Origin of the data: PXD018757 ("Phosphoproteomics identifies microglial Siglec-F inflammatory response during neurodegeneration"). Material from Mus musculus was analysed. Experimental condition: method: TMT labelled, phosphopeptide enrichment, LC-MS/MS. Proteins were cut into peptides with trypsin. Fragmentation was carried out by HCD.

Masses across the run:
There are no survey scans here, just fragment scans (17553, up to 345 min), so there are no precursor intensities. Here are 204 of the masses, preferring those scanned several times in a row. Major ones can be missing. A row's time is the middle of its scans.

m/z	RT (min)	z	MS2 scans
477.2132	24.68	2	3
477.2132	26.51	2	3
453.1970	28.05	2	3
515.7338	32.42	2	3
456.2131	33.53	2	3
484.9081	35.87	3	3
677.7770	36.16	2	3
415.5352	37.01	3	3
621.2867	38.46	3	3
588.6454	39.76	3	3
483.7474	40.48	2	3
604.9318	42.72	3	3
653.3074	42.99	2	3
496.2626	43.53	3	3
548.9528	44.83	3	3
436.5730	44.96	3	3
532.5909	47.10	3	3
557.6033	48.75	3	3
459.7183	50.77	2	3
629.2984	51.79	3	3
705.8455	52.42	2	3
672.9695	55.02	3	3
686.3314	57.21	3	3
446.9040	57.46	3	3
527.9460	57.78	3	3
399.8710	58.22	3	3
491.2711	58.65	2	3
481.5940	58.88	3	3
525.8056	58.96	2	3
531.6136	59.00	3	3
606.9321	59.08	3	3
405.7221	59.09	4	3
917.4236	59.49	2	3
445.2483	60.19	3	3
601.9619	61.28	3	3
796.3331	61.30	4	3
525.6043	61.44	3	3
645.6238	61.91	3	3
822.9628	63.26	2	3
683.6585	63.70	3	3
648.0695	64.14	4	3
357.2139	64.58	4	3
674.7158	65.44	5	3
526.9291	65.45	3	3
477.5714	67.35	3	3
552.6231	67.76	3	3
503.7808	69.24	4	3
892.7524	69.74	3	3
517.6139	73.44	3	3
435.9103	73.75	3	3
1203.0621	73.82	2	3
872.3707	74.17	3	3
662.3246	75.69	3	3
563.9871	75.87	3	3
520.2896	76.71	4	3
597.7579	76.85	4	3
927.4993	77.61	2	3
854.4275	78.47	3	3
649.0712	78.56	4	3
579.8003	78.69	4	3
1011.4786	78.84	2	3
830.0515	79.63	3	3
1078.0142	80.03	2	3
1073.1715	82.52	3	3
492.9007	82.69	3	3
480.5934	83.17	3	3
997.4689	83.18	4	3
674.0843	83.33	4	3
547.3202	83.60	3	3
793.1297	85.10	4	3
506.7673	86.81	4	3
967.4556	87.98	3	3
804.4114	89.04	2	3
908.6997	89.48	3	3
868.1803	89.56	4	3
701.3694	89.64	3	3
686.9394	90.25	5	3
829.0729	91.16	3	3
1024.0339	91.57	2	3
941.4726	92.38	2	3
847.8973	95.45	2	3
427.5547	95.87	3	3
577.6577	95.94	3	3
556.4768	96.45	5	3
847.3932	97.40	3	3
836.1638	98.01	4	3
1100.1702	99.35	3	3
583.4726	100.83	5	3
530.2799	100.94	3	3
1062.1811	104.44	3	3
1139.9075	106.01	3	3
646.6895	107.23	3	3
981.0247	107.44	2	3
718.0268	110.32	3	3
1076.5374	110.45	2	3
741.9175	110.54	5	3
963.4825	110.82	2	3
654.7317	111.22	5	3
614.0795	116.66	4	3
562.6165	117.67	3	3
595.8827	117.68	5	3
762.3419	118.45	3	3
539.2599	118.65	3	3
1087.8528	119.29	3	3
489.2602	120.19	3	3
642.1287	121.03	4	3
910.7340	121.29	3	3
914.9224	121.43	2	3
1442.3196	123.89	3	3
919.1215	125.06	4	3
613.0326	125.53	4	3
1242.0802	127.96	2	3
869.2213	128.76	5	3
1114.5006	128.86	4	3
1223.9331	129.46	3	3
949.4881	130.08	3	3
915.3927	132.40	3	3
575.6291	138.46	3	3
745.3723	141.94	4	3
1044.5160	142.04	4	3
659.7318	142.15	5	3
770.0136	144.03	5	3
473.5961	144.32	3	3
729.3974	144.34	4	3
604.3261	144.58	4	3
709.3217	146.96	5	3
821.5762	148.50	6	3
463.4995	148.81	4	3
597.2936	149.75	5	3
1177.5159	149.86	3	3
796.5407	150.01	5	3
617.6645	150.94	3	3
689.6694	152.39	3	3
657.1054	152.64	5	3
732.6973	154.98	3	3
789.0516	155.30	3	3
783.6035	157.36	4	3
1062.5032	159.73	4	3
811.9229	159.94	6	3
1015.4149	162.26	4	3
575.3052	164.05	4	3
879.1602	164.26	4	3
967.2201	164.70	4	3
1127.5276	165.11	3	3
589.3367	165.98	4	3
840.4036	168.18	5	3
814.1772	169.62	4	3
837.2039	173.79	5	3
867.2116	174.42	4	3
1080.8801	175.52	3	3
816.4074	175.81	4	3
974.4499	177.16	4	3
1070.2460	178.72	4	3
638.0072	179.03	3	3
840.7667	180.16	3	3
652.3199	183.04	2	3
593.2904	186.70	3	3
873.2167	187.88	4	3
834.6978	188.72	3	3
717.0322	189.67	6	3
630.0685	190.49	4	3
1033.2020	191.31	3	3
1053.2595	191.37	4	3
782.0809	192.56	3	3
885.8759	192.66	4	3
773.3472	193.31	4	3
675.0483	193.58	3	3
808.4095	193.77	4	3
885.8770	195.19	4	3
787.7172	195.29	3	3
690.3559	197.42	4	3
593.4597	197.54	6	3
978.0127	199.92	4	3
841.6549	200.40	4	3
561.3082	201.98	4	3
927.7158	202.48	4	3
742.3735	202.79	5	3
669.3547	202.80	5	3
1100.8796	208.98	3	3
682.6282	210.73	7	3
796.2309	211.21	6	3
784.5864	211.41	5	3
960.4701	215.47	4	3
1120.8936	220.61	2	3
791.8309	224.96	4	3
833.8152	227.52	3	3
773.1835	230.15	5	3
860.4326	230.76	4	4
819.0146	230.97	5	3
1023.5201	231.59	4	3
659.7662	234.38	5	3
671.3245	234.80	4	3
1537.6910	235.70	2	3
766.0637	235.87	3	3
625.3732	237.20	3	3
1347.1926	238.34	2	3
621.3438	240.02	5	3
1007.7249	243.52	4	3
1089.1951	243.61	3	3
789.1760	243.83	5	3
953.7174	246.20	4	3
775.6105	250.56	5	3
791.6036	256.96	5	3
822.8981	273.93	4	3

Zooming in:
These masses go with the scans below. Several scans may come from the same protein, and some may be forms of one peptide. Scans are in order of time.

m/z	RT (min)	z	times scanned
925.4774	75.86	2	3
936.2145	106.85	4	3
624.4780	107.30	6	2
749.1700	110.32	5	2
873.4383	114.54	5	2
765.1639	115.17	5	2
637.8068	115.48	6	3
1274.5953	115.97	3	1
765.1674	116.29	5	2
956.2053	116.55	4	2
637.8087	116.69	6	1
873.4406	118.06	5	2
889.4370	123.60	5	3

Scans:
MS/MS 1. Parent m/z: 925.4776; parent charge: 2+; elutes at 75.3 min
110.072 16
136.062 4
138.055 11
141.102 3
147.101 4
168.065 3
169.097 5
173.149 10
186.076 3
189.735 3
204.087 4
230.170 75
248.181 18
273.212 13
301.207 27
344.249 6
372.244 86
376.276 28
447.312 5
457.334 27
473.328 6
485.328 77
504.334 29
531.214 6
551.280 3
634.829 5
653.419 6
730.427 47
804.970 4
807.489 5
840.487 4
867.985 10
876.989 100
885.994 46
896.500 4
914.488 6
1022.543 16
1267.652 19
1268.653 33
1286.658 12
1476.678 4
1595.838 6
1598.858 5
Ions assigned: 141.102 (internal PA-CO) | 169.097 (internal PA) | 230.170 (whole tag) | 273.212 (a1+) | 301.207 (b1+) | 344.249 (a2+) | 372.244 (b2+) | 376.276 (y1+) | 447.312 (y2+) | 457.334 (a3+) | 485.328 (b3+) | 504.334 (y3+) | 653.419 (b5+) | 730.427 (y5+) | 896.500 (b8+) | 1022.543 (b10-H3PO4+) | 1267.652 (y12-H3PO4+)
First choice: [TMT6plex]-AALPAGEGGS[Phospho]PEGAK[TMT6plex]
Probability: 99%
Protein: Amphiphysin (Amph, Q7TQF7)

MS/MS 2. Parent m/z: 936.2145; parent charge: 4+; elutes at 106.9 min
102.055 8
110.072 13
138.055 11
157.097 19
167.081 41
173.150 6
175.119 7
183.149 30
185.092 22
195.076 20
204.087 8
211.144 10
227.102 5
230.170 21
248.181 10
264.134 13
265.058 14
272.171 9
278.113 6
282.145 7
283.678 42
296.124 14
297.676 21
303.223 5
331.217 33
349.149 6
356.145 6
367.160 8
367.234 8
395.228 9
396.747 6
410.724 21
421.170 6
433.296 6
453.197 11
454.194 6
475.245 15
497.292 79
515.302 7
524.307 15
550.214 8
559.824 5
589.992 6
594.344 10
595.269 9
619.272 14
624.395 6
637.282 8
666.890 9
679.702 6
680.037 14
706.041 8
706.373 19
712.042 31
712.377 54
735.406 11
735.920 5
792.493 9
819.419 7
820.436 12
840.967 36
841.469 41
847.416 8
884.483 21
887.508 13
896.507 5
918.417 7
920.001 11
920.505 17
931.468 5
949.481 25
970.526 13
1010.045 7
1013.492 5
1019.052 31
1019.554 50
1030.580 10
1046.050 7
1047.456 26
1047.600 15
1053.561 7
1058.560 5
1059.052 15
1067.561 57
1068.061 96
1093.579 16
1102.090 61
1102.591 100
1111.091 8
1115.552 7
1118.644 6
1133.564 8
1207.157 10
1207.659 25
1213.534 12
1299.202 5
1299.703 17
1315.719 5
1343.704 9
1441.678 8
Ions assigned: 102.055 (immonium E) | 110.072 (immonium H) | 175.119 (y1+) | 230.170 (whole tag) | 264.134 (internal PSP-H2O) | 272.171 (y2+) | 282.145 (internal PSP) | 303.223 (a1+) | 331.217 (b1+) | 356.145 (internal PEE) | 395.228 (internal PSPL) | 396.747 (y7++) | 453.197 (internal PPEE) | 497.292 (b3-H3PO4+) | 515.302 (y10-H2O++) | 524.307 (y10++) | 559.824 (y11++) | 589.992 (y17+++) | 594.344 (b4-H3PO4+) | 595.269 (b3+) | 624.395 (y5+) | 637.282 (internal PPEEPS) | 666.890 (y13++) | 679.702 (y20+++) | 680.037 (y20+++ isotope) | 820.436 (b6-H3PO4+) | 840.967 (y16++) | 841.469 (y16++ isotope) | 884.483 (y17++) | 918.417 (b6+) | 920.001 (y18++) | 920.505 (y18++ isotope) | 949.481 (b7-H3PO4+) | 970.526 (y19++) | 1010.045 (y20-H2O++) | 1019.052 (y20++) | 1019.554 (y20++ isotope) | 1030.580 (y10-NH3+) | 1047.456 (b7+) | 1047.600 (y10+) | 1053.561 (y21-H3PO4++) | 1102.090 (y22-H3PO4++) | 1102.591 (y22-H3PO4++ isotope) | 1118.644 (y11+) | 1133.564 (b9-H3PO4+) | 1207.157 (y24-H3PO4++) | 1207.659 (y24-H3PO4++ isotope) | 1213.534 (b9-H2O+) | 1299.202 (y26-H3PO4++) | 1343.704 (b11-H3PO4+) | 1441.678 (b11+)
First choice: [TMT6plex]-TPS[Phospho]PPEEPSPLPS[Phospho]PTASPNHTLAPASPAPVRPR
Probability: 95%
Protein: Amphiphysin (Amph, Q7TQF7)

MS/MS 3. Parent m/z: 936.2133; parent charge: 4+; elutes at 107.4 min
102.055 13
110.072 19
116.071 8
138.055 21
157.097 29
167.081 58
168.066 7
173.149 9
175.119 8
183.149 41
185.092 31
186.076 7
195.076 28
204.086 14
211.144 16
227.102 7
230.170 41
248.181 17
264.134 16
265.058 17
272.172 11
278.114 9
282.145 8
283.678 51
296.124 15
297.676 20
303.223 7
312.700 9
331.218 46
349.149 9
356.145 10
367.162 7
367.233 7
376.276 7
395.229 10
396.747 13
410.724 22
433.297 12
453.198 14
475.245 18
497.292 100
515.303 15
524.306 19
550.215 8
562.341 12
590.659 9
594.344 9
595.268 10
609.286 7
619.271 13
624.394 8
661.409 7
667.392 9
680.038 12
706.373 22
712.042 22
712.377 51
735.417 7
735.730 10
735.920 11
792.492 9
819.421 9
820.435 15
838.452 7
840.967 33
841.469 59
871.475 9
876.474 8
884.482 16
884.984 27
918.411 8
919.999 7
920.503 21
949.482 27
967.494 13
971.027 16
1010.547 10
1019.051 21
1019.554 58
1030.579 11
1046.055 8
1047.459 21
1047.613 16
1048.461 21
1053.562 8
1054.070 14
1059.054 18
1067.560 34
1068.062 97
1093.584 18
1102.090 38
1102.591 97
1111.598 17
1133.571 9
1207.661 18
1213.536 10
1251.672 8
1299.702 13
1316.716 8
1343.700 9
Same precursor as scan 2. Shared peaks include scan 2's y5+, y7++, y10+, y10++, y16++, y17++, y18++ and y20++.
Ions assigned: 102.055 (immonium E) | 110.072 (immonium H) | 175.119 (y1+) | 230.170 (whole tag) | 264.134 (internal PSP-H2O) | 272.172 (y2+) | 282.145 (internal PSP) | 303.223 (a1+) | 312.700 (y5++) | 331.218 (b1+) | 356.145 (internal PEE) | 395.229 (internal PSPL) | 396.747 (y7++) | 453.198 (internal PPEE) | 497.292 (b3-H3PO4+) | 515.303 (y10-H2O++) | 524.306 (y10++) | 594.344 (b4-H3PO4+) | 595.268 (b3+) | 624.394 (y5+) | 735.417 (y14++) | 735.920 (y14++ isotope) | 820.435 (b6-H3PO4+) | 840.967 (y16++) | 841.469 (y16++ isotope) | 884.482 (y17++) | 884.984 (y17++ isotope) | 918.411 (b6+) | 919.999 (y18++) | 949.482 (b7-H3PO4+) | 1010.547 (y20-NH3++) | 1019.051 (y20++) | 1030.579 (y10-NH3+) | 1047.459 (b7+) | 1047.613 (y10+) | 1048.461 (b7+ isotope) | 1053.562 (y21-H3PO4++) | 1054.070 (y21-H3PO4++ isotope) | 1102.090 (y22-H3PO4++) | 1102.591 (y22-H3PO4++ isotope) | 1133.571 (b9-H3PO4+) | 1213.536 (b9-H2O+) | 1343.700 (b11-H3PO4+)
First choice: [TMT6plex]-TPS[Phospho]PPEEPSPLPS[Phospho]PTASPNHTLAPASPAPVRPR
Probability: 95%
Protein: Amphiphysin (Amph, Q7TQF7)

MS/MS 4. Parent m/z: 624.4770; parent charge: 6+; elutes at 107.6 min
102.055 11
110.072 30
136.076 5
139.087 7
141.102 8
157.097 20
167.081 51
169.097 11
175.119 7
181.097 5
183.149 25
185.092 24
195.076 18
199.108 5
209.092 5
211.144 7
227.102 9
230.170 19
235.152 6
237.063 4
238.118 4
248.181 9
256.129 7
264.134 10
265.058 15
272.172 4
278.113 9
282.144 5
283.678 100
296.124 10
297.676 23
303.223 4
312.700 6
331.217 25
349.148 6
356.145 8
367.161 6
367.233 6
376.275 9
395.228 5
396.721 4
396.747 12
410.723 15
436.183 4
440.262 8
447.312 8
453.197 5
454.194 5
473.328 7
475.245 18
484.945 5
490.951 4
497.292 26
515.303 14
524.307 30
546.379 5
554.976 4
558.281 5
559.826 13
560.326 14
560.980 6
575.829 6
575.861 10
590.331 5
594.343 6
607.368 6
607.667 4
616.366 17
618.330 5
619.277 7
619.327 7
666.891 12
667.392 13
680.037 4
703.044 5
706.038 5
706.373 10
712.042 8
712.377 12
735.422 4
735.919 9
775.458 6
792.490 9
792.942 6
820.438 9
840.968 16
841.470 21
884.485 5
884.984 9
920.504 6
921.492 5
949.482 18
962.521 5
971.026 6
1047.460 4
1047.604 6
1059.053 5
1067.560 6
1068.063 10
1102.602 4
Ions assigned: 102.055 (immonium E) | 110.072 (immonium H) | 175.119 (y1+) | 230.170 (whole tag) | 238.118 (internal ASP-H2O) | 256.129 (internal ASP) | 264.134 (internal PSP-H2O) | 272.172 (y2+) | 282.144 (internal PSP) | 303.223 (a1+) | 312.700 (y5++) | 331.217 (b1+) | 356.145 (internal PEE) | 395.228 (internal PLPS) | 396.747 (y7++) | 440.262 (y8++) | 453.197 (internal PPEE) | 497.292 (b3-H3PO4+) | 515.303 (y10-H2O++) | 524.307 (y10++) | 559.826 (y11++) | 560.326 (y11++ isotope) | 560.980 (y16+++) | 594.343 (b4-H3PO4+) | 607.368 (y5-NH3+) | 616.366 (y12++) | 666.891 (y13++) | 667.392 (y13++ isotope) | 735.422 (y14++) | 775.458 (y7-NH3+) | 792.490 (y7+) | 820.438 (b6-H3PO4+) | 840.968 (y16++) | 841.470 (y16++ isotope) | 884.485 (y17++) | 884.984 (y17++ isotope) | 949.482 (b7-H3PO4+) | 1047.460 (b7+) | 1047.604 (y10+)
First choice: [TMT6plex]-TPS[Phospho]PPEEPS[Phospho]PLPSPTASPNHTLAPASPAPVRPR
Probability: 50%
Close rivals: [TMT6plex]-TPS[Phospho]PPEEPSPLPS[Phospho]PTASPNHTLAPASPAPVRPR 35%; [TMT6plex]-TPS[Phospho]PPEEPSPLPSPTAS[Phospho]PNHTLAPASPAPVRPR 5%; [TMT6plex]-TPS[Phospho]PPEEPSPLPSPT[Phospho]ASPNHTLAPASPAPVRPR 5%
The peaks do not settle the modification site.
Protein: Amphiphysin (Amph, Q7TQF7)

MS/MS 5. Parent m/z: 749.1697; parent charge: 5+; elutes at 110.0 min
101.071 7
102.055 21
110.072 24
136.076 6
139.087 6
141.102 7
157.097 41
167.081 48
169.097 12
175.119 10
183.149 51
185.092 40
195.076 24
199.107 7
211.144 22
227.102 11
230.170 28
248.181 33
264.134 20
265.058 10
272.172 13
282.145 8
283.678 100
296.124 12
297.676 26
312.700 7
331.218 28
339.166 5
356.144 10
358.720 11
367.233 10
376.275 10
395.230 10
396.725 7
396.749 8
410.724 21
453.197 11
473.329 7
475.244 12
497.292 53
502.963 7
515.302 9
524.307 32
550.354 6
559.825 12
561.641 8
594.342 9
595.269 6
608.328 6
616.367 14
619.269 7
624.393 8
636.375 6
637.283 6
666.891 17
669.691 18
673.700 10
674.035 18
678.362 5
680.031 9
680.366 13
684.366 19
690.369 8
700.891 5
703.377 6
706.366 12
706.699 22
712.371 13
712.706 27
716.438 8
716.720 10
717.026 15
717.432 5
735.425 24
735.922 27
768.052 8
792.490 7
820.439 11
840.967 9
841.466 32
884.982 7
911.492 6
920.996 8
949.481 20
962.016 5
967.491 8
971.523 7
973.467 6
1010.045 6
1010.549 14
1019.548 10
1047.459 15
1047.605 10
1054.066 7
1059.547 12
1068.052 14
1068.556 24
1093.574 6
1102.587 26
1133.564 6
Same neutral mass as scan 3, in a different charge state, but 3 min later. A modification may sit on another residue here, which would move the fragments between the two sites. Shared peaks include scan 3's y2+, y5+, y5++, y7++, y10+, y10++, y14++ and y16++.
Ions assigned: 102.055 (immonium E) | 110.072 (immonium H) | 175.119 (y1+) | 230.170 (whole tag) | 264.134 (internal PSP-H2O) | 272.172 (y2+) | 282.145 (internal PSP) | 312.700 (y5++) | 331.218 (b1+) | 356.144 (internal PEE) | 395.230 (internal PSPL) | 396.749 (y7++) | 453.197 (internal PPEE) | 497.292 (b3-H3PO4+) | 515.302 (y10-H2O++) | 524.307 (y10++) | 559.825 (y11++) | 594.342 (b4-H3PO4+) | 595.269 (b3+) | 616.367 (y12++) | 624.393 (y5+) | 637.283 (internal PPEEPS) | 666.891 (y13++) | 706.366 (y20+++) | 706.699 (y20+++ isotope) | 735.425 (y14++) | 735.922 (y14++ isotope) | 792.490 (y7+) | 820.439 (b6-H3PO4+) | 840.967 (y16++) | 949.481 (b7-H3PO4+) | 1010.045 (y20-H3PO4++) | 1010.549 (y20-H3PO4++ isotope) | 1047.459 (b7+) | 1047.605 (y10+) | 1133.564 (b9-H3PO4+)
First choice: [TMT6plex]-TPS[Phospho]PPEEPSPLPSPTAS[Phospho]PNHTLAPASPAPVRPR
Probability: 65%
Close rivals: [TMT6plex]-TPS[Phospho]PPEEPSPLPS[Phospho]PTASPNHTLAPASPAPVRPR 20%; [TMT6plex]-TPS[Phospho]PPEEPSPLPSPT[Phospho]ASPNHTLAPASPAPVRPR 10%
The peaks do not settle the modification site.
Protein: Amphiphysin (Amph, Q7TQF7)

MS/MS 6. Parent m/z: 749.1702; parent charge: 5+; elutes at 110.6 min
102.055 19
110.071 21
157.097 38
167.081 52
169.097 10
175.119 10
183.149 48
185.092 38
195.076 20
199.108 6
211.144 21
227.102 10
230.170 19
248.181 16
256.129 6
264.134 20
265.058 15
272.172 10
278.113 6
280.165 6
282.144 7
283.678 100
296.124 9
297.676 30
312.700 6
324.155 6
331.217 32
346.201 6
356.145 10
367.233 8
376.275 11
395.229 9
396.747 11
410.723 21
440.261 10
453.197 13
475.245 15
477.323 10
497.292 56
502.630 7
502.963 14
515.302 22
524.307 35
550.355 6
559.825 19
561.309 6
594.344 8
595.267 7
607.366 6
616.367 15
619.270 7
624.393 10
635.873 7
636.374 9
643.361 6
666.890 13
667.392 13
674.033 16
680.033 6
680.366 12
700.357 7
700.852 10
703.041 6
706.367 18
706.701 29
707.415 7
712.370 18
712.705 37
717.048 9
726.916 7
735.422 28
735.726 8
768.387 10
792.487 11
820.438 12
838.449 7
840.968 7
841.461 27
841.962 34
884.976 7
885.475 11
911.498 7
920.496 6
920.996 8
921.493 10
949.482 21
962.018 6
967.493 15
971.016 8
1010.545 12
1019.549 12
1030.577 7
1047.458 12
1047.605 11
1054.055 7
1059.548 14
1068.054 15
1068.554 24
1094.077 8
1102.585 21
Ions assigned: 102.055 (immonium E) | 110.071 (immonium H) | 175.119 (y1+) | 230.170 (whole tag) | 256.129 (internal ASP) | 264.134 (internal PSP-H2O) | 272.172 (y2+) | 282.144 (internal PSP) | 312.700 (y5++) | 324.155 (internal PPE) | 331.217 (b1+) | 356.145 (internal PEE) | 395.229 (internal PLPS) | 396.747 (y7++) | 440.261 (y8++) | 453.197 (internal PPEE) | 497.292 (b3-H3PO4+) | 515.302 (y10-H2O++) | 524.307 (y10++) | 559.825 (y11++) | 594.344 (b4-H3PO4+) | 595.267 (b3+) | 607.366 (y5-NH3+) | 616.367 (y12++) | 624.393 (y5+) | 666.890 (y13++) | 667.392 (y13++ isotope) | 735.422 (y14++) | 792.487 (y7+) | 820.438 (b6-H3PO4+) | 840.968 (y16++) | 949.482 (b7-H3PO4+) | 962.018 (y19-NH3++) | 1010.545 (y20-NH3++) | 1030.577 (y10-NH3+) | 1047.458 (b7+) | 1047.605 (y10+) | 1054.055 (y21-NH3++) | 1102.585 (y22-NH3++)
First choice: [TMT6plex]-TPS[Phospho]PPEEPS[Phospho]PLPSPTASPNHTLAPASPAPVRPR
Probability: 35%
Close rivals: [TMT6plex]-TPS[Phospho]PPEEPSPLPS[Phospho]PTASPNHTLAPASPAPVRPR 30%; [TMT6plex]-TPS[Phospho]PPEEPSPLPSPTAS[Phospho]PNHTLAPASPAPVRPR 25%
The peaks do not settle the modification site.
Protein: Amphiphysin (Amph, Q7TQF7)

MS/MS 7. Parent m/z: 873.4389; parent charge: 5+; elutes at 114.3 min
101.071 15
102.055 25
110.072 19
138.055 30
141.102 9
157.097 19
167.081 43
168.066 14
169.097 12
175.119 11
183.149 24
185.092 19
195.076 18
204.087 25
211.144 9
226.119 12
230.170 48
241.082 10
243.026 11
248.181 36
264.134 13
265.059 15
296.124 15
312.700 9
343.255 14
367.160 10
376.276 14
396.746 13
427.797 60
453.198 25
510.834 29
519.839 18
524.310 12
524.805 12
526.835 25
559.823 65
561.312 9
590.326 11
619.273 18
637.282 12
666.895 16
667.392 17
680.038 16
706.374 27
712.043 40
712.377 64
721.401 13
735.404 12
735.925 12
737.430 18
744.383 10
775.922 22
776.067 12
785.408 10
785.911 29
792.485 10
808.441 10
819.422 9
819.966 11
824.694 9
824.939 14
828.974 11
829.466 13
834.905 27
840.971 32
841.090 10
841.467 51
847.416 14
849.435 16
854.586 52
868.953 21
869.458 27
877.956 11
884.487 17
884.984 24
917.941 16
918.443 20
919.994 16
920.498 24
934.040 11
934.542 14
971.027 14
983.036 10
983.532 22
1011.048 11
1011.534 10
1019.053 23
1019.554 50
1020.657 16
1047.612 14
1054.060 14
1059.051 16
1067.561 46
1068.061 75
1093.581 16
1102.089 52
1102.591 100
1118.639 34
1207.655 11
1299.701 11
Compared with scan 2, the neutral mass is about 621.33 Da heavier. The peaks in common include scan 2's y10++, y11+, y11++, y13++, y16++, y17++, y18++ and y20++.
Ions assigned: 102.055 (immonium E) | 110.072 (immonium H) | 175.119 (y1+) | 230.170 (whole tag) | 312.700 (y5++) | 343.255 (b1+) | 396.746 (y7++) | 427.797 (b4-H3PO4++) | 453.198 (internal PPEE) | 524.310 (y10++) | 559.823 (y11++) | 637.282 (internal PPEEPS) | 666.895 (y13++) | 667.392 (y13++ isotope) | 721.401 (b9-H3PO4++) | 785.911 (b10-H3PO4++) | 792.485 (y7+) | 834.905 (b10++) | 840.971 (y16++) | 841.467 (y16++ isotope) | 854.586 (b4-H3PO4+) | 877.956 (b12-H3PO4++) | 884.487 (y17++) | 884.984 (y17++ isotope) | 917.941 (b12-H2O++) | 918.443 (b12-NH3++) | 919.994 (y18++) | 920.498 (y18++ isotope) | 934.542 (b4-H2O+) | 983.036 (b14-H3PO4++) | 983.532 (b14-H3PO4++ isotope) | 1019.053 (y20++) | 1019.554 (y20++ isotope) | 1047.612 (y10+) | 1102.089 (y22-H3PO4++) | 1102.591 (y22-H3PO4++ isotope) | 1118.639 (y11+)
First choice: [TMT6plex]-IAK[TMT6plex]T[Phospho]PS[Phospho]PPEEPSPLPS[Phospho]PTASPNHTLAPASPAPVRPR
Probability: 60%
Close rivals: [TMT6plex]-IAK[TMT6plex]T[Phospho]PSPPEEPS[Phospho]PLPS[Phospho]PTASPNHTLAPASPAPVRPR 20%; [TMT6plex]-IAK[TMT6plex]T[Phospho]PS[Phospho]PPEEPS[Phospho]PLPSPTASPNHTLAPASPAPVRPR 5%
The peaks do not settle the modification site.
Protein: Amphiphysin (Amph, Q7TQF7)

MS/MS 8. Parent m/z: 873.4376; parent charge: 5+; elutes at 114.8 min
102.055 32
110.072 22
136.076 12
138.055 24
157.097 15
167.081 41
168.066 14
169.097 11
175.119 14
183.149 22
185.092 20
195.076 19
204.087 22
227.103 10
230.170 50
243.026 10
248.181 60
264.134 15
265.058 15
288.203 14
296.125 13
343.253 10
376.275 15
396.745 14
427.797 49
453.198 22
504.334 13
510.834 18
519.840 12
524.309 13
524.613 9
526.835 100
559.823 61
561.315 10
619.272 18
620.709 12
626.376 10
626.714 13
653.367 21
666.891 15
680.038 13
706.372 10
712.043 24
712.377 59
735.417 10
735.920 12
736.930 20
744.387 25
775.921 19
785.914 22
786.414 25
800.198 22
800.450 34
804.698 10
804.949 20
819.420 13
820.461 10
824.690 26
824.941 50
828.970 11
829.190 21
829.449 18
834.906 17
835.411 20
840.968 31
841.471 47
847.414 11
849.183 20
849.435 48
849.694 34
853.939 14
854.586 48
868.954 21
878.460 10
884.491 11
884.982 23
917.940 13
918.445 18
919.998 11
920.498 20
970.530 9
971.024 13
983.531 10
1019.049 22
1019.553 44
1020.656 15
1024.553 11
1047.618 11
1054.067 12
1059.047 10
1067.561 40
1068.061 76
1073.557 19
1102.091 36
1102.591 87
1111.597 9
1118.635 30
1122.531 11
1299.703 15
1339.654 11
Relative to scan 2, the neutral mass is about 621.32 Da heavier. Recurring here: that scan's y11+, y11++, y13++, y16++, y17++, y18++, y19++ and y20++.
Ions assigned: 102.055 (immonium E) | 110.072 (immonium H) | 175.119 (y1+) | 230.170 (whole tag) | 343.253 (b1+) | 396.745 (y7++) | 427.797 (b4-H3PO4++) | 453.198 (internal PPEE) | 524.309 (y10++) | 559.823 (y11++) | 666.891 (y13++) | 735.417 (y14++) | 735.920 (y14++ isotope) | 785.914 (b10-H3PO4++) | 786.414 (b10-H3PO4++ isotope) | 834.906 (b10++) | 835.411 (b10++ isotope) | 840.968 (y16++) | 841.471 (y16++ isotope) | 854.586 (b4-H3PO4+) | 884.491 (y17++) | 917.940 (b12-H2O++) | 918.445 (b12-NH3++) | 919.998 (y18++) | 920.498 (y18++ isotope) | 970.530 (y19++) | 971.024 (y19++ isotope) | 1019.049 (y20++) | 1019.553 (y20++ isotope) | 1047.618 (y10+) | 1102.091 (y22-H3PO4++) | 1102.591 (y22-H3PO4++ isotope) | 1118.635 (y11+) | 1339.654 (y26-NH3++)
First choice: [TMT6plex]-IAK[TMT6plex]T[Phospho]PS[Phospho]PPEEPSPLPS[Phospho]PTASPNHTLAPASPAPVRPR
Probability: 55%
Close rivals: [TMT6plex]-IAK[TMT6plex]T[Phospho]PSPPEEPS[Phospho]PLPS[Phospho]PTASPNHTLAPASPAPVRPR 15%; [TMT6plex]-IAK[TMT6plex]T[Phospho]PS[Phospho]PPEEPS[Phospho]PLPSPTASPNHTLAPASPAPVRPR 10%
The peaks do not settle the modification site.
Protein: Amphiphysin (Amph, Q7TQF7)

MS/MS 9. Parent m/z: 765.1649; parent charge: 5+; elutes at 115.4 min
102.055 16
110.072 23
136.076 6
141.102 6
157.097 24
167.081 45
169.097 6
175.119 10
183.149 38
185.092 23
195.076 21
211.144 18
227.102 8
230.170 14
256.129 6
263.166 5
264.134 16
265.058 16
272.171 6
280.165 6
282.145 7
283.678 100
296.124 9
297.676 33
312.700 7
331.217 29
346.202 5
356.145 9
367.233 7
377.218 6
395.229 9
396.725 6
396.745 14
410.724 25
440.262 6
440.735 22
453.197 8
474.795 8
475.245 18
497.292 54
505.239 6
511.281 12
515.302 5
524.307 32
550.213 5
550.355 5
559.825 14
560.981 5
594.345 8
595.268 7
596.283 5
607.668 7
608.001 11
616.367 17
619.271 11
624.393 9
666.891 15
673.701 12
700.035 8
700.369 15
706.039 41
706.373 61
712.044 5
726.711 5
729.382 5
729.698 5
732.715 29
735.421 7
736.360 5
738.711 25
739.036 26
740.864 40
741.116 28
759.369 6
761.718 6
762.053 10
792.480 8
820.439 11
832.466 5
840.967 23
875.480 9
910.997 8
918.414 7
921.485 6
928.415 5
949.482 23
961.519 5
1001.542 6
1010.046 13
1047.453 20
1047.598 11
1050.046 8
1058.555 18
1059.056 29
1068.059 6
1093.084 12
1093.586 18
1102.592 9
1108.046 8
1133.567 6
Against scan 2, the neutral mass is about 79.96 Da heavier. Recurring here: that scan's y2+, y5+, y7++, y10+, y10++, y11++, y13++ and y16++.
Ions assigned: 102.055 (immonium E) | 110.072 (immonium H) | 175.119 (y1+) | 230.170 (whole tag) | 256.129 (internal PAS) | 264.134 (internal PSP-H2O) | 272.171 (y2+) | 282.145 (internal PSP) | 312.700 (y5++) | 331.217 (b1+) | 356.145 (internal PEE) | 395.229 (internal PSPL) | 396.745 (y7++) | 440.262 (y8++) | 453.197 (internal PPEE) | 497.292 (b3-H3PO4+) | 515.302 (y10-H2O++) | 524.307 (y10++) | 559.825 (y11++) | 560.981 (y16+++) | 594.345 (b4-H3PO4+) | 595.268 (b3+) | 616.367 (y12++) | 624.393 (y5+) | 666.891 (y13++) | 735.421 (y14++) | 792.480 (y7+) | 820.439 (b6-H3PO4+) | 840.967 (y16++) | 875.480 (y17-H3PO4++) | 910.997 (y18-H3PO4++) | 918.414 (b6+) | 949.482 (b7-H3PO4+) | 961.519 (y19-H3PO4++) | 1010.046 (y20-H3PO4++) | 1047.453 (b7+) | 1047.598 (y10+) | 1133.567 (b9-H3PO4+)
First choice: [TMT6plex]-TPS[Phospho]PPEEPSPLPS[Phospho]PTAS[Phospho]PNHTLAPASPAPVRPR
Probability: 85%
Close rivals: [TMT6plex]-TPS[Phospho]PPEEPS[Phospho]PLPSPTAS[Phospho]PNHTLAPASPAPVRPR 10%
The peaks do not settle the modification site.
Protein: Amphiphysin (Amph, Q7TQF7)

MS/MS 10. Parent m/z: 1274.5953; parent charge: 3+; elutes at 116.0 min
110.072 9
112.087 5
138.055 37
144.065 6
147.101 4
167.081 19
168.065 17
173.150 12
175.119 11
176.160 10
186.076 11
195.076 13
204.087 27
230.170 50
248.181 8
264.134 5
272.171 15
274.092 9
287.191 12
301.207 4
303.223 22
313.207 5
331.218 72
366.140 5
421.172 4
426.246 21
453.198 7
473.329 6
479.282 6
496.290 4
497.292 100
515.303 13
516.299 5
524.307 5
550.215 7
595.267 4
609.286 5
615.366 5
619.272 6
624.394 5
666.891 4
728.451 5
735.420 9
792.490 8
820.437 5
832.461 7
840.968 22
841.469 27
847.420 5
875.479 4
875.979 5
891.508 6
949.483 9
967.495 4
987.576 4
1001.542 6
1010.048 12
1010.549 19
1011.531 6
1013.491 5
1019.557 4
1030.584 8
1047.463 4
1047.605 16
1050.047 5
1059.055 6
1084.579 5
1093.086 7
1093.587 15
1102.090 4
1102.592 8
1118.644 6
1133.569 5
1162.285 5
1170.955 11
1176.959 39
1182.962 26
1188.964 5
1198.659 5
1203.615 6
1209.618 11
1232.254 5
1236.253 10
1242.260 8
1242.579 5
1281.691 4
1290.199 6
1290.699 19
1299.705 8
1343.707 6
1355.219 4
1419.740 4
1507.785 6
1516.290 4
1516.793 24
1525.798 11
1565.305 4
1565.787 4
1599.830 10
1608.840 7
The same neutral mass as scan 9, at another charge. The peaks in common include scan 9's y2+, y5+, y7+, y10+, y10++, y13++, y14++ and y16++.
Ions assigned: 110.072 (immonium H) | 112.087 (immonium R-NH3) | 175.119 (y1+) | 230.170 (whole tag) | 272.171 (y2+) | 303.223 (a1+) | 331.218 (b1+) | 453.198 (internal PPEE) | 497.292 (b3-H3PO4+) | 515.303 (y10-H2O++) | 524.307 (y10++) | 595.267 (b3+) | 624.394 (y5+) | 666.891 (y13++) | 735.420 (y14++) | 792.490 (y7+) | 820.437 (b6-H3PO4+) | 832.461 (y16-NH3++) | 840.968 (y16++) | 841.469 (y16++ isotope) | 875.479 (y17-H3PO4++) | 875.979 (y17-H3PO4++ isotope) | 949.483 (b7-H3PO4+) | 1010.048 (y20-H3PO4++) | 1010.549 (y20-H3PO4++ isotope) | 1030.584 (y10-NH3+) | 1047.463 (b7+) | 1047.605 (y10+) | 1118.644 (y11+) | 1133.569 (b9-H3PO4+) | 1343.707 (b11-H3PO4+)
First choice: [TMT6plex]-TPS[Phospho]PPEEPSPLPS[Phospho]PTAS[Phospho]PNHTLAPASPAPVRPR
Probability: 70%
Close rivals: [TMT6plex]-TPSPPEEPS[Phospho]PLPS[Phospho]PTAS[Phospho]PNHTLAPASPAPVRPR 20%
The peaks do not settle the modification site.
Protein: Amphiphysin (Amph, Q7TQF7)

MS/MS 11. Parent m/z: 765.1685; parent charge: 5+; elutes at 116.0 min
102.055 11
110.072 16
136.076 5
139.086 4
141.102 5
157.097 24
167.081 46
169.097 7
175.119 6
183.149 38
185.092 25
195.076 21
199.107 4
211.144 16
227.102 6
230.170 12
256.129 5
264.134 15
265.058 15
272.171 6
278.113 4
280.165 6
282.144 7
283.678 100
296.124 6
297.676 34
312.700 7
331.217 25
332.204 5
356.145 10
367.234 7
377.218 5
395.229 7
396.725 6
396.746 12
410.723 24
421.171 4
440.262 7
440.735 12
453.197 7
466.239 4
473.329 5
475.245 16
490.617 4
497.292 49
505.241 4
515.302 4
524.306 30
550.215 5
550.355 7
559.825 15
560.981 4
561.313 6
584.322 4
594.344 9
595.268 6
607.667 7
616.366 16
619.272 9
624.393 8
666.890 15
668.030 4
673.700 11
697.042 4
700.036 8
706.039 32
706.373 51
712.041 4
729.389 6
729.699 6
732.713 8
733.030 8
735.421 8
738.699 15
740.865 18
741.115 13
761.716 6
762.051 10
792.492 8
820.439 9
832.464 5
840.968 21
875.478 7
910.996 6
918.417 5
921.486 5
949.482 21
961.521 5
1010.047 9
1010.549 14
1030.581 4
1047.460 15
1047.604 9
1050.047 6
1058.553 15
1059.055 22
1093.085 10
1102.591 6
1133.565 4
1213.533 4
Same precursor as scan 9. The peaks in common include that scan's y10+, y10++, y11++, y12++, y13++, y14++, y16++ and y16+++.
Ions assigned: 102.055 (immonium E) | 110.072 (immonium H) | 175.119 (y1+) | 230.170 (whole tag) | 256.129 (internal PAS) | 264.134 (internal PSP-H2O) | 272.171 (y2+) | 282.144 (internal PSP) | 312.700 (y5++) | 331.217 (b1+) | 356.145 (internal PEE) | 395.229 (internal PSPL) | 396.746 (y7++) | 440.262 (y8++) | 453.197 (internal PPEE) | 466.239 (internal NHTL) | 490.617 (y14+++) | 497.292 (b3-H3PO4+) | 515.302 (y10-H2O++) | 524.306 (y10++) | 559.825 (y11++) | 560.981 (y16+++) | 561.313 (y16+++ isotope) | 594.344 (b4-H3PO4+) | 595.268 (b3+) | 616.366 (y12++) | 624.393 (y5+) | 666.890 (y13++) | 735.421 (y14++) | 820.439 (b6-H3PO4+) | 840.968 (y16++) | 875.478 (y17-H3PO4++) | 910.996 (y18-H3PO4++) | 918.417 (b6+) | 949.482 (b7-H3PO4+) | 961.521 (y19-H3PO4++) | 1010.047 (y20-H3PO4++) | 1010.549 (y20-H3PO4++ isotope) | 1030.581 (y10-NH3+) | 1047.460 (b7+) | 1047.604 (y10+) | 1133.565 (b9-H3PO4+) | 1213.533 (b9-H2O+)
First choice: [TMT6plex]-TPS[Phospho]PPEEPSPLPS[Phospho]PTAS[Phospho]PNHTLAPASPAPVRPR
Probability: 85%
Close rivals: [TMT6plex]-TPS[Phospho]PPEEPS[Phospho]PLPSPTAS[Phospho]PNHTLAPASPAPVRPR 15%
The peaks do not settle the modification site.
Protein: Amphiphysin (Amph, Q7TQF7)

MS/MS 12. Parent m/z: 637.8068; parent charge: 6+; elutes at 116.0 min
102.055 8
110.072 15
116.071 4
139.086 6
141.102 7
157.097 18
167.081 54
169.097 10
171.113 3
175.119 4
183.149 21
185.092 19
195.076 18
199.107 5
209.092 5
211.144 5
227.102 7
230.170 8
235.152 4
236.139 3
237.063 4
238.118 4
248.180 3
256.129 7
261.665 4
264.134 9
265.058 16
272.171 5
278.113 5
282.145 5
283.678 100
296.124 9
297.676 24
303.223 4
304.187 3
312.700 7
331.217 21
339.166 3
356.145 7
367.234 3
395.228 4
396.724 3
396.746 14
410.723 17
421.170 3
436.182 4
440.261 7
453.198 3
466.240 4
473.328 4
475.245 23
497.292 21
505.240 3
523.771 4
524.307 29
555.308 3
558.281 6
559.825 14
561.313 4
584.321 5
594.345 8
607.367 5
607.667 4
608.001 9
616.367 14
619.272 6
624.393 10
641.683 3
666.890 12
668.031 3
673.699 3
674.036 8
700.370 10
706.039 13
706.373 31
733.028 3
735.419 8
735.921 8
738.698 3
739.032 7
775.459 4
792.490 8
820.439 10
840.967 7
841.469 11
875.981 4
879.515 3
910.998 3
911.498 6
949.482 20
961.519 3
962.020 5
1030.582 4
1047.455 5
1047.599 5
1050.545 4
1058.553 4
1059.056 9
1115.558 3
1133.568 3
The same neutral mass as scan 11, in a different charge state and at about the same time. Recurring here: scan 11's y8++, y10+, y10++, y11++, y12++, y13++, y14++ and y16++.
Ions assigned: 102.055 (immonium E) | 110.072 (immonium H) | 175.119 (y1+) | 230.170 (whole tag) | 238.118 (internal PAS-H2O) | 256.129 (internal PAS) | 264.134 (internal PSP-H2O) | 272.171 (y2+) | 282.145 (internal PSP) | 303.223 (a1+) | 304.187 (y5-NH3++) | 312.700 (y5++) | 331.217 (b1+) | 356.145 (internal PEE) | 395.228 (internal PSPL) | 396.746 (y7++) | 440.261 (y8++) | 453.198 (internal PPEE) | 466.240 (internal NHTL) | 497.292 (b3-H3PO4+) | 524.307 (y10++) | 559.825 (y11++) | 594.345 (b4-H3PO4+) | 607.367 (y5-NH3+) | 616.367 (y12++) | 624.393 (y5+) | 666.890 (y13++) | 735.419 (y14++) | 735.921 (y14++ isotope) | 775.459 (y7-NH3+) | 792.490 (y7+) | 820.439 (b6-H3PO4+) | 840.967 (y16++) | 841.469 (y16++ isotope) | 879.515 (y8+) | 910.998 (y18-H3PO4++) | 911.498 (y18-H3PO4++ isotope) | 949.482 (b7-H3PO4+) | 961.519 (y19-H3PO4++) | 962.020 (y19-H3PO4++ isotope) | 1030.582 (y10-NH3+) | 1047.455 (b7+) | 1047.599 (y10+) | 1133.568 (b9-H3PO4+)
First choice: [TMT6plex]-TPS[Phospho]PPEEPSPLPS[Phospho]PTAS[Phospho]PNHTLAPASPAPVRPR
Probability: 65%
Close rivals: [TMT6plex]-TPS[Phospho]PPEEPS[Phospho]PLPSPTAS[Phospho]PNHTLAPASPAPVRPR 20%
The peaks do not settle the modification site.
Protein: Amphiphysin (Amph, Q7TQF7)

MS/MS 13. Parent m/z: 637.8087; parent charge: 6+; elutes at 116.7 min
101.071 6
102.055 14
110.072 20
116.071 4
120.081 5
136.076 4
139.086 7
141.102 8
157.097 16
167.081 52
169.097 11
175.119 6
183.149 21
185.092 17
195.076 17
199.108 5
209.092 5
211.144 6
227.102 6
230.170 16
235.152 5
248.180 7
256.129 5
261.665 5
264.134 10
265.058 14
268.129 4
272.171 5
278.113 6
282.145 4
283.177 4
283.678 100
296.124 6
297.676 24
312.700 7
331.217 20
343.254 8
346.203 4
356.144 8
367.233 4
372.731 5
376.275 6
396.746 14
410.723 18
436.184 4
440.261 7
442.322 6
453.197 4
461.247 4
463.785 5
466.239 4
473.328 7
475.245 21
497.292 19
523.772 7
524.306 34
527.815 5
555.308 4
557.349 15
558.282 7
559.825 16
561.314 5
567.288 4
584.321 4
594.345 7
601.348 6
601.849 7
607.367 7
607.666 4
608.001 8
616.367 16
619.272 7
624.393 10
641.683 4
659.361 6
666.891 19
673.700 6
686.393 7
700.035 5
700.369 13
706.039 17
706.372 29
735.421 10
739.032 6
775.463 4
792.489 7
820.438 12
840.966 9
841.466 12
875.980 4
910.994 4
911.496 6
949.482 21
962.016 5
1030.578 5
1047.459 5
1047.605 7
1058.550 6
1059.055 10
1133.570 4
Same neutral mass as scan 11, at another charge. Recurring here: that scan's y8++, y10+, y10++, y11++, y12++, y13++, y14++ and y16++.
Ions assigned: 102.055 (immonium E) | 110.072 (immonium H) | 175.119 (y1+) | 230.170 (whole tag) | 256.129 (internal PAS) | 264.134 (internal PSP-H2O) | 272.171 (y2+) | 282.145 (internal PSP) | 312.700 (y5++) | 331.217 (b1+) | 356.144 (internal PEE) | 396.746 (y7++) | 440.261 (y8++) | 453.197 (internal PPEE) | 466.239 (internal NHTL) | 497.292 (b3-H3PO4+) | 524.306 (y10++) | 559.825 (y11++) | 594.345 (b4-H3PO4+) | 607.367 (y5-NH3+) | 616.367 (y12++) | 624.393 (y5+) | 666.891 (y13++) | 735.421 (y14++) | 775.463 (y7-NH3+) | 792.489 (y7+) | 820.438 (b6-H3PO4+) | 840.966 (y16++) | 841.466 (y16++ isotope) | 910.994 (y18-H3PO4++) | 911.496 (y18-H3PO4++ isotope) | 949.482 (b7-H3PO4+) | 1030.578 (y10-NH3+) | 1047.459 (b7+) | 1047.605 (y10+) | 1133.570 (b9-H3PO4+)
First choice: [TMT6plex]-TPS[Phospho]PPEEPSPLPS[Phospho]PTAS[Phospho]PNHTLAPASPAPVRPR
Probability: 60%
Close rivals: [TMT6plex]-TPS[Phospho]PPEEPS[Phospho]PLPSPTAS[Phospho]PNHTLAPASPAPVRPR 20%; [TMT6plex]-TPS[Phospho]PPEEPSPLPSPT[Phospho]AS[Phospho]PNHTLAPASPAPVRPR 15%
The peaks do not settle the modification site.
Protein: Amphiphysin (Amph, Q7TQF7)

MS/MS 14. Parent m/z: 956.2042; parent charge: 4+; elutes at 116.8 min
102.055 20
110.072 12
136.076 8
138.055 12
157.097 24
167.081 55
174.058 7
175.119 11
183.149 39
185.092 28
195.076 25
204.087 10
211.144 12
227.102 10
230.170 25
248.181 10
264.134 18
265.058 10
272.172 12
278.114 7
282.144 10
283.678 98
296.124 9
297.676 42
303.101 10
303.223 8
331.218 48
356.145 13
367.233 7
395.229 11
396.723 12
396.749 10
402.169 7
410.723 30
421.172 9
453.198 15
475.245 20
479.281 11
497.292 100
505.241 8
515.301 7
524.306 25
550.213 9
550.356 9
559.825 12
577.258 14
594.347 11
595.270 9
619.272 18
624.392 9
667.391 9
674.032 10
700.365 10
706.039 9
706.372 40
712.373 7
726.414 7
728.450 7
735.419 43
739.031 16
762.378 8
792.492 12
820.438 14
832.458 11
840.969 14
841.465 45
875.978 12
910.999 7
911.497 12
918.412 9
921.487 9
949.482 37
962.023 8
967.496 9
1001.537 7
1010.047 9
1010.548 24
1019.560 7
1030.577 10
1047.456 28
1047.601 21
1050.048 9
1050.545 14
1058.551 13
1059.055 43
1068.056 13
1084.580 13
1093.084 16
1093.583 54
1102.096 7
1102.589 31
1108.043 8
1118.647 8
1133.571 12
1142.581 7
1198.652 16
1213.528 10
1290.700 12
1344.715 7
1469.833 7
The same neutral mass as scan 9, in a different charge state. The peaks in common include that scan's y5+, y7+, y7++, y10+, y10++, y11++, y14++ and y16++.
Ions assigned: 102.055 (immonium E) | 110.072 (immonium H) | 175.119 (y1+) | 230.170 (whole tag) | 264.134 (internal PSP-H2O) | 272.172 (y2+) | 282.144 (internal PSP) | 303.223 (a1+) | 331.218 (b1+) | 356.145 (internal PEE) | 395.229 (internal PSPL) | 396.749 (y7++) | 453.198 (internal PPEE) | 497.292 (b3-H3PO4+) | 515.301 (y10-H2O++) | 524.306 (y10++) | 559.825 (y11++) | 577.258 (b3-H2O+) | 594.347 (b4-H3PO4+) | 595.270 (b3+) | 624.392 (y5+) | 726.414 (y14-H2O++) | 735.419 (y14++) | 792.492 (y7+) | 820.438 (b6-H3PO4+) | 832.458 (y16-NH3++) | 840.969 (y16++) | 910.999 (y18-H3PO4++) | 911.497 (y18-H3PO4++ isotope) | 918.412 (b6+) | 949.482 (b7-H3PO4+) | 1010.047 (y20-H3PO4++) | 1030.577 (y10-NH3+) | 1047.456 (b7+) | 1047.601 (y10+) | 1118.647 (y11+) | 1133.571 (b9-H3PO4+) | 1213.528 (b9-H2O+) | 1469.833 (y14+)
First choice: [TMT6plex]-TPS[Phospho]PPEEPSPLPS[Phospho]PTAS[Phospho]PNHTLAPASPAPVRPR
Probability: 60%
Close rivals: [TMT6plex]-TPS[Phospho]PPEEPS[Phospho]PLPSPTAS[Phospho]PNHTLAPASPAPVRPR 25%
The peaks do not settle the modification site.
Protein: Amphiphysin (Amph, Q7TQF7)

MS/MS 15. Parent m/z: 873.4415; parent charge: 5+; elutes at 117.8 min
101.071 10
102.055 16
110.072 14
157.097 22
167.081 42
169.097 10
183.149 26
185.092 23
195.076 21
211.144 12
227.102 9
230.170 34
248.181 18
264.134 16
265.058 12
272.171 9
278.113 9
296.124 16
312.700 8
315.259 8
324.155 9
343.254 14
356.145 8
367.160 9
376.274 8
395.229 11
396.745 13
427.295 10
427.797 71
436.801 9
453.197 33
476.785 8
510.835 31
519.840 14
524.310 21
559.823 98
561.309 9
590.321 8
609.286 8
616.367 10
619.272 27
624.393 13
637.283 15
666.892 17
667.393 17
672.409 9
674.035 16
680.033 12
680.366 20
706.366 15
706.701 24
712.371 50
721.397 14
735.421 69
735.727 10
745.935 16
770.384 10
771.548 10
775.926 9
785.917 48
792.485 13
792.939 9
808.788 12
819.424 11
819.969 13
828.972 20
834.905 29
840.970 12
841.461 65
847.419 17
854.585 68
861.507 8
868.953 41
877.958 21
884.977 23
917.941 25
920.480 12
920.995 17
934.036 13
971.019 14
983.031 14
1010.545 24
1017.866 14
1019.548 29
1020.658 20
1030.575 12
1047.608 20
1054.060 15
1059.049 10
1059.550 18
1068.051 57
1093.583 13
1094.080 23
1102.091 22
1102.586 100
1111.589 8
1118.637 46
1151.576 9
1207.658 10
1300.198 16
Ions assigned: 102.055 (immonium E) | 110.072 (immonium H) | 230.170 (whole tag) | 272.171 (y2+) | 312.700 (y5++) | 315.259 (a1+) | 324.155 (internal PPE) | 343.254 (b1+) | 356.145 (internal PEE) | 395.229 (internal PSPL) | 396.745 (y7++) | 427.797 (b4-H3PO4++) | 453.197 (internal PPEE) | 476.785 (b4++) | 524.310 (y10++) | 559.823 (y11++) | 616.367 (y12++) | 624.393 (y5+) | 637.283 (internal PPEEPS) | 666.892 (y13++) | 667.393 (y13++ isotope) | 706.366 (y20+++) | 706.701 (y20+++ isotope) | 721.397 (b9-H3PO4++) | 735.421 (y14++) | 770.384 (b9++) | 771.548 (b3+) | 785.917 (b10-H3PO4++) | 792.485 (y7+) | 834.905 (b10++) | 840.970 (y16++) | 854.585 (b4-H3PO4+) | 861.507 (y8-H2O+) | 877.958 (b12-H3PO4++) | 917.941 (b12-H2O++) | 983.031 (b14-H3PO4++) | 1030.575 (y10-NH3+) | 1047.608 (y10+) | 1102.091 (y22-H3PO4++) | 1118.637 (y11+)
First choice: [TMT6plex]-IAK[TMT6plex]T[Phospho]PS[Phospho]PPEEPSPLPSPTAS[Phospho]PNHTLAPASPAPVRPR
Probability: 45%
Close rivals: [TMT6plex]-IAK[TMT6plex]T[Phospho]PS[Phospho]PPEEPSPLPS[Phospho]PTASPNHTLAPASPAPVRPR 25%
The peaks do not settle the modification site.
Protein: Amphiphysin (Amph, Q7TQF7), if the peptide is right

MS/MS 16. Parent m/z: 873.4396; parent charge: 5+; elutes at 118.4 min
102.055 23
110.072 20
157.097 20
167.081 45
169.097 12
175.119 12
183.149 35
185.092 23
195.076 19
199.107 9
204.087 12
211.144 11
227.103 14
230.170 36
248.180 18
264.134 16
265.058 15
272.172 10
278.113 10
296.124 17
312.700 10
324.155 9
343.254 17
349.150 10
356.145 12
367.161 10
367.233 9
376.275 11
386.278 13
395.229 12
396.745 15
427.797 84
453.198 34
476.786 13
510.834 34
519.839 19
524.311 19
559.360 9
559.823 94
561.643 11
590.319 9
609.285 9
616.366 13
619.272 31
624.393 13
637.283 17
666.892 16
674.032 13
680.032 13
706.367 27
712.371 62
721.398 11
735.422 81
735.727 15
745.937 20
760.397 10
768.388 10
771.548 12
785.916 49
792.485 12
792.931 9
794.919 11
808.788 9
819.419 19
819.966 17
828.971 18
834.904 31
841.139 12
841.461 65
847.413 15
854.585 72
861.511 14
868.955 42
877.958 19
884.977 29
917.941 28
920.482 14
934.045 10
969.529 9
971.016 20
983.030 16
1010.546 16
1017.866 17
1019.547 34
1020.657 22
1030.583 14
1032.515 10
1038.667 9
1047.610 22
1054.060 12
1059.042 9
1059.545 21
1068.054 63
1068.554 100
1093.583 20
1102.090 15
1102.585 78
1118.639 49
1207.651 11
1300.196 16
Ions assigned: 102.055 (immonium E) | 110.072 (immonium H) | 175.119 (y1+) | 230.170 (whole tag) | 272.172 (y2+) | 312.700 (y5++) | 324.155 (internal PPE) | 343.254 (b1+) | 356.145 (internal PEE) | 386.278 (b3++) | 395.229 (internal PLPS) | 396.745 (y7++) | 427.797 (b4-H3PO4++) | 453.198 (internal PPEE) | 476.786 (b4++) | 519.839 (b6-H3PO4++) | 524.311 (y10++) | 559.823 (y11++) | 616.366 (y12++) | 624.393 (y5+) | 637.283 (internal PSPPEE) | 666.892 (y13++) | 706.367 (y20+++) | 721.398 (b9-H2O++) | 735.422 (y14++) | 745.937 (b10-H3PO4++) | 771.548 (b3+) | 785.916 (b10-H2O++) | 792.485 (y7+) | 794.919 (b10++) | 854.585 (b4-H3PO4+) | 861.511 (y8-H2O+) | 877.958 (b12-H3PO4++) | 917.941 (b12-H2O++) | 983.030 (b14-H3PO4++) | 1030.583 (y10-NH3+) | 1038.667 (b6-H3PO4+) | 1047.610 (y10+) | 1059.042 (y20++) | 1059.545 (y20++ isotope) | 1102.090 (y22-H3PO4++) | 1118.639 (y11+)
First choice: [TMT6plex]-IAK[TMT6plex]T[Phospho]PSPPEEPS[Phospho]PLPSPTAS[Phospho]PNHTLAPASPAPVRPR
Probability: 40%
Close rivals: [TMT6plex]-IAK[TMT6plex]T[Phospho]PSPPEEPS[Phospho]PLPS[Phospho]PTASPNHTLAPASPAPVRPR 20%; [TMT6plex]-IAK[TMT6plex]T[Phospho]PS[Phospho]PPEEPSPLPSPTAS[Phospho]PNHTLAPASPAPVRPR 10%; [TMT6plex]-IAK[TMT6plex]T[Phospho]PSPPEEPS[Phospho]PLPSPT[Phospho]ASPNHTLAPASPAPVRPR 5%
The peaks do not settle the modification site.
Protein: Amphiphysin (Amph, Q7TQF7), if the peptide is right

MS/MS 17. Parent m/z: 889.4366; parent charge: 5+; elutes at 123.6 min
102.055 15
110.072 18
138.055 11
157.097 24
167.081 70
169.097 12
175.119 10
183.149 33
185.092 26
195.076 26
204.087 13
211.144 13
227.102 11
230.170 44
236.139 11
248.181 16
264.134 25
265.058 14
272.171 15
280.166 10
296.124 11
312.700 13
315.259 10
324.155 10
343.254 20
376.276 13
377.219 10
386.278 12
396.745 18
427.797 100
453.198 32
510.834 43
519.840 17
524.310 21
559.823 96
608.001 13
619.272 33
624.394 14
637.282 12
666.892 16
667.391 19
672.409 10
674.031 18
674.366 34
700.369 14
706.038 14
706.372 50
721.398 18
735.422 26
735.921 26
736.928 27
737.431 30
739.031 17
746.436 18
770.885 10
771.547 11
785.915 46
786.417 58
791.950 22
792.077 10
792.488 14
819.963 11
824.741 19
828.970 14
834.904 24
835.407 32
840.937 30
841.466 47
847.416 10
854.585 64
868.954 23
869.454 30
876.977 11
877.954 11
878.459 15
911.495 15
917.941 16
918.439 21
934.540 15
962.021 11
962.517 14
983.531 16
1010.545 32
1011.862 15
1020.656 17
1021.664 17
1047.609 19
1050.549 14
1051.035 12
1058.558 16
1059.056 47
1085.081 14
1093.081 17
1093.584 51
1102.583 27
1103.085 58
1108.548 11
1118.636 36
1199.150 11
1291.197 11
Ions assigned: 102.055 (immonium E) | 110.072 (immonium H) | 175.119 (y1+) | 230.170 (whole tag) | 272.171 (y2+) | 312.700 (y5++) | 315.259 (a1+) | 324.155 (internal PPE) | 343.254 (b1+) | 386.278 (b3++) | 396.745 (y7++) | 427.797 (b4-H3PO4++) | 453.198 (internal PPEE) | 524.310 (y10++) | 559.823 (y11++) | 624.394 (y5+) | 637.282 (internal PPEEPS) | 666.892 (y13++) | 667.391 (y13++ isotope) | 721.398 (b9-H3PO4++) | 735.422 (y14++) | 735.921 (y14++ isotope) | 771.547 (b3+) | 785.915 (b10-H3PO4++) | 786.417 (b10-H3PO4++ isotope) | 792.488 (y7+) | 834.904 (b10++) | 835.407 (b10++ isotope) | 854.585 (b4-H3PO4+) | 877.954 (b12-H3PO4++) | 878.459 (b12-H3PO4++ isotope) | 917.941 (b12-H2O++) | 918.439 (b12-NH3++) | 934.540 (b4-H2O+) | 1047.609 (y10+) | 1118.636 (y11+)
First choice: [TMT6plex]-IAK[TMT6plex]T[Phospho]PS[Phospho]PPEEPSPLPS[Phospho]PTAS[Phospho]PNHTLAPASPAPVRPR
Probability: 25%
Close rivals: [TMT6plex]-IAK[TMT6plex]T[Phospho]PS[Phospho]PPEEPS[Phospho]PLPS[Phospho]PTASPNHTLAPASPAPVRPR 25%; [TMT6plex]-IAK[TMT6plex]T[Phospho]PS[Phospho]PPEEPS[Phospho]PLPSPTAS[Phospho]PNHTLAPASPAPVRPR 20%
The peaks do not settle the modification site.
Protein: Amphiphysin (Amph, Q7TQF7), if the peptide is right

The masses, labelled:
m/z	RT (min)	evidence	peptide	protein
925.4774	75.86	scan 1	[TMT6plex]-AALPAGEGGS[Phospho]PEGAK[TMT6plex]	Amph
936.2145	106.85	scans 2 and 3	[TMT6plex]-TPS[Phospho]PPEEPSPLPS[Phospho]PTASPNHTLAPASPAPVRPR	Amph
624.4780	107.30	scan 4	[TMT6plex]-TPS[Phospho]PPEEPS[Phospho]PLPSPTASPNHTLAPASPAPVRPR (site uncertain)	Amph
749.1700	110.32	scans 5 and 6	[TMT6plex]-TPS[Phospho]PPEEPSPLPSPTAS[Phospho]PNHTLAPASPAPVRPR (site uncertain)	Amph
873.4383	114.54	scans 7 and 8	[TMT6plex]-IAK[TMT6plex]T[Phospho]PS[Phospho]PPEEPSPLPS[Phospho]PTASPNHTLAPASPAPVRPR (site uncertain)	Amph
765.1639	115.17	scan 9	[TMT6plex]-TPS[Phospho]PPEEPSPLPS[Phospho]PTAS[Phospho]PNHTLAPASPAPVRPR (site uncertain)	Amph
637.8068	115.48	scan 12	[TMT6plex]-TPS[Phospho]PPEEPSPLPS[Phospho]PTAS[Phospho]PNHTLAPASPAPVRPR (site uncertain)	Amph
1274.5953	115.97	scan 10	[TMT6plex]-TPS[Phospho]PPEEPSPLPS[Phospho]PTAS[Phospho]PNHTLAPASPAPVRPR (site uncertain)	Amph
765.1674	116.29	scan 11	[TMT6plex]-TPS[Phospho]PPEEPSPLPS[Phospho]PTAS[Phospho]PNHTLAPASPAPVRPR (site uncertain)	Amph
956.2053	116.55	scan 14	[TMT6plex]-TPS[Phospho]PPEEPSPLPS[Phospho]PTAS[Phospho]PNHTLAPASPAPVRPR (site uncertain)	Amph
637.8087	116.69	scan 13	[TMT6plex]-TPS[Phospho]PPEEPSPLPS[Phospho]PTAS[Phospho]PNHTLAPASPAPVRPR (site uncertain)	Amph
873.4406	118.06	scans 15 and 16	[TMT6plex]-IAK[TMT6plex]T[Phospho]PS[Phospho]PPEEPSPLPSPTAS[Phospho]PNHTLAPASPAPVRPR (only a guess)	Amph, if the peptide is right
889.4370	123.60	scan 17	[TMT6plex]-IAK[TMT6plex]T[Phospho]PS[Phospho]PPEEPSPLPS[Phospho]PTAS[Phospho]PNHTLAPASPAPVRPR (only a guess)	Amph, if the peptide is right

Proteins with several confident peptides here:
- Scans 1, 2, 3, 4, 5, 6, 7, 8, 9, 10, 11, 12, 13 and 14: 3 peptides of Amphiphysin (Amph, Q7TQF7). These scans cover residues 257-292 and 491-505 of its 686 residues. Scans 15, 16 and 17 may belong here too.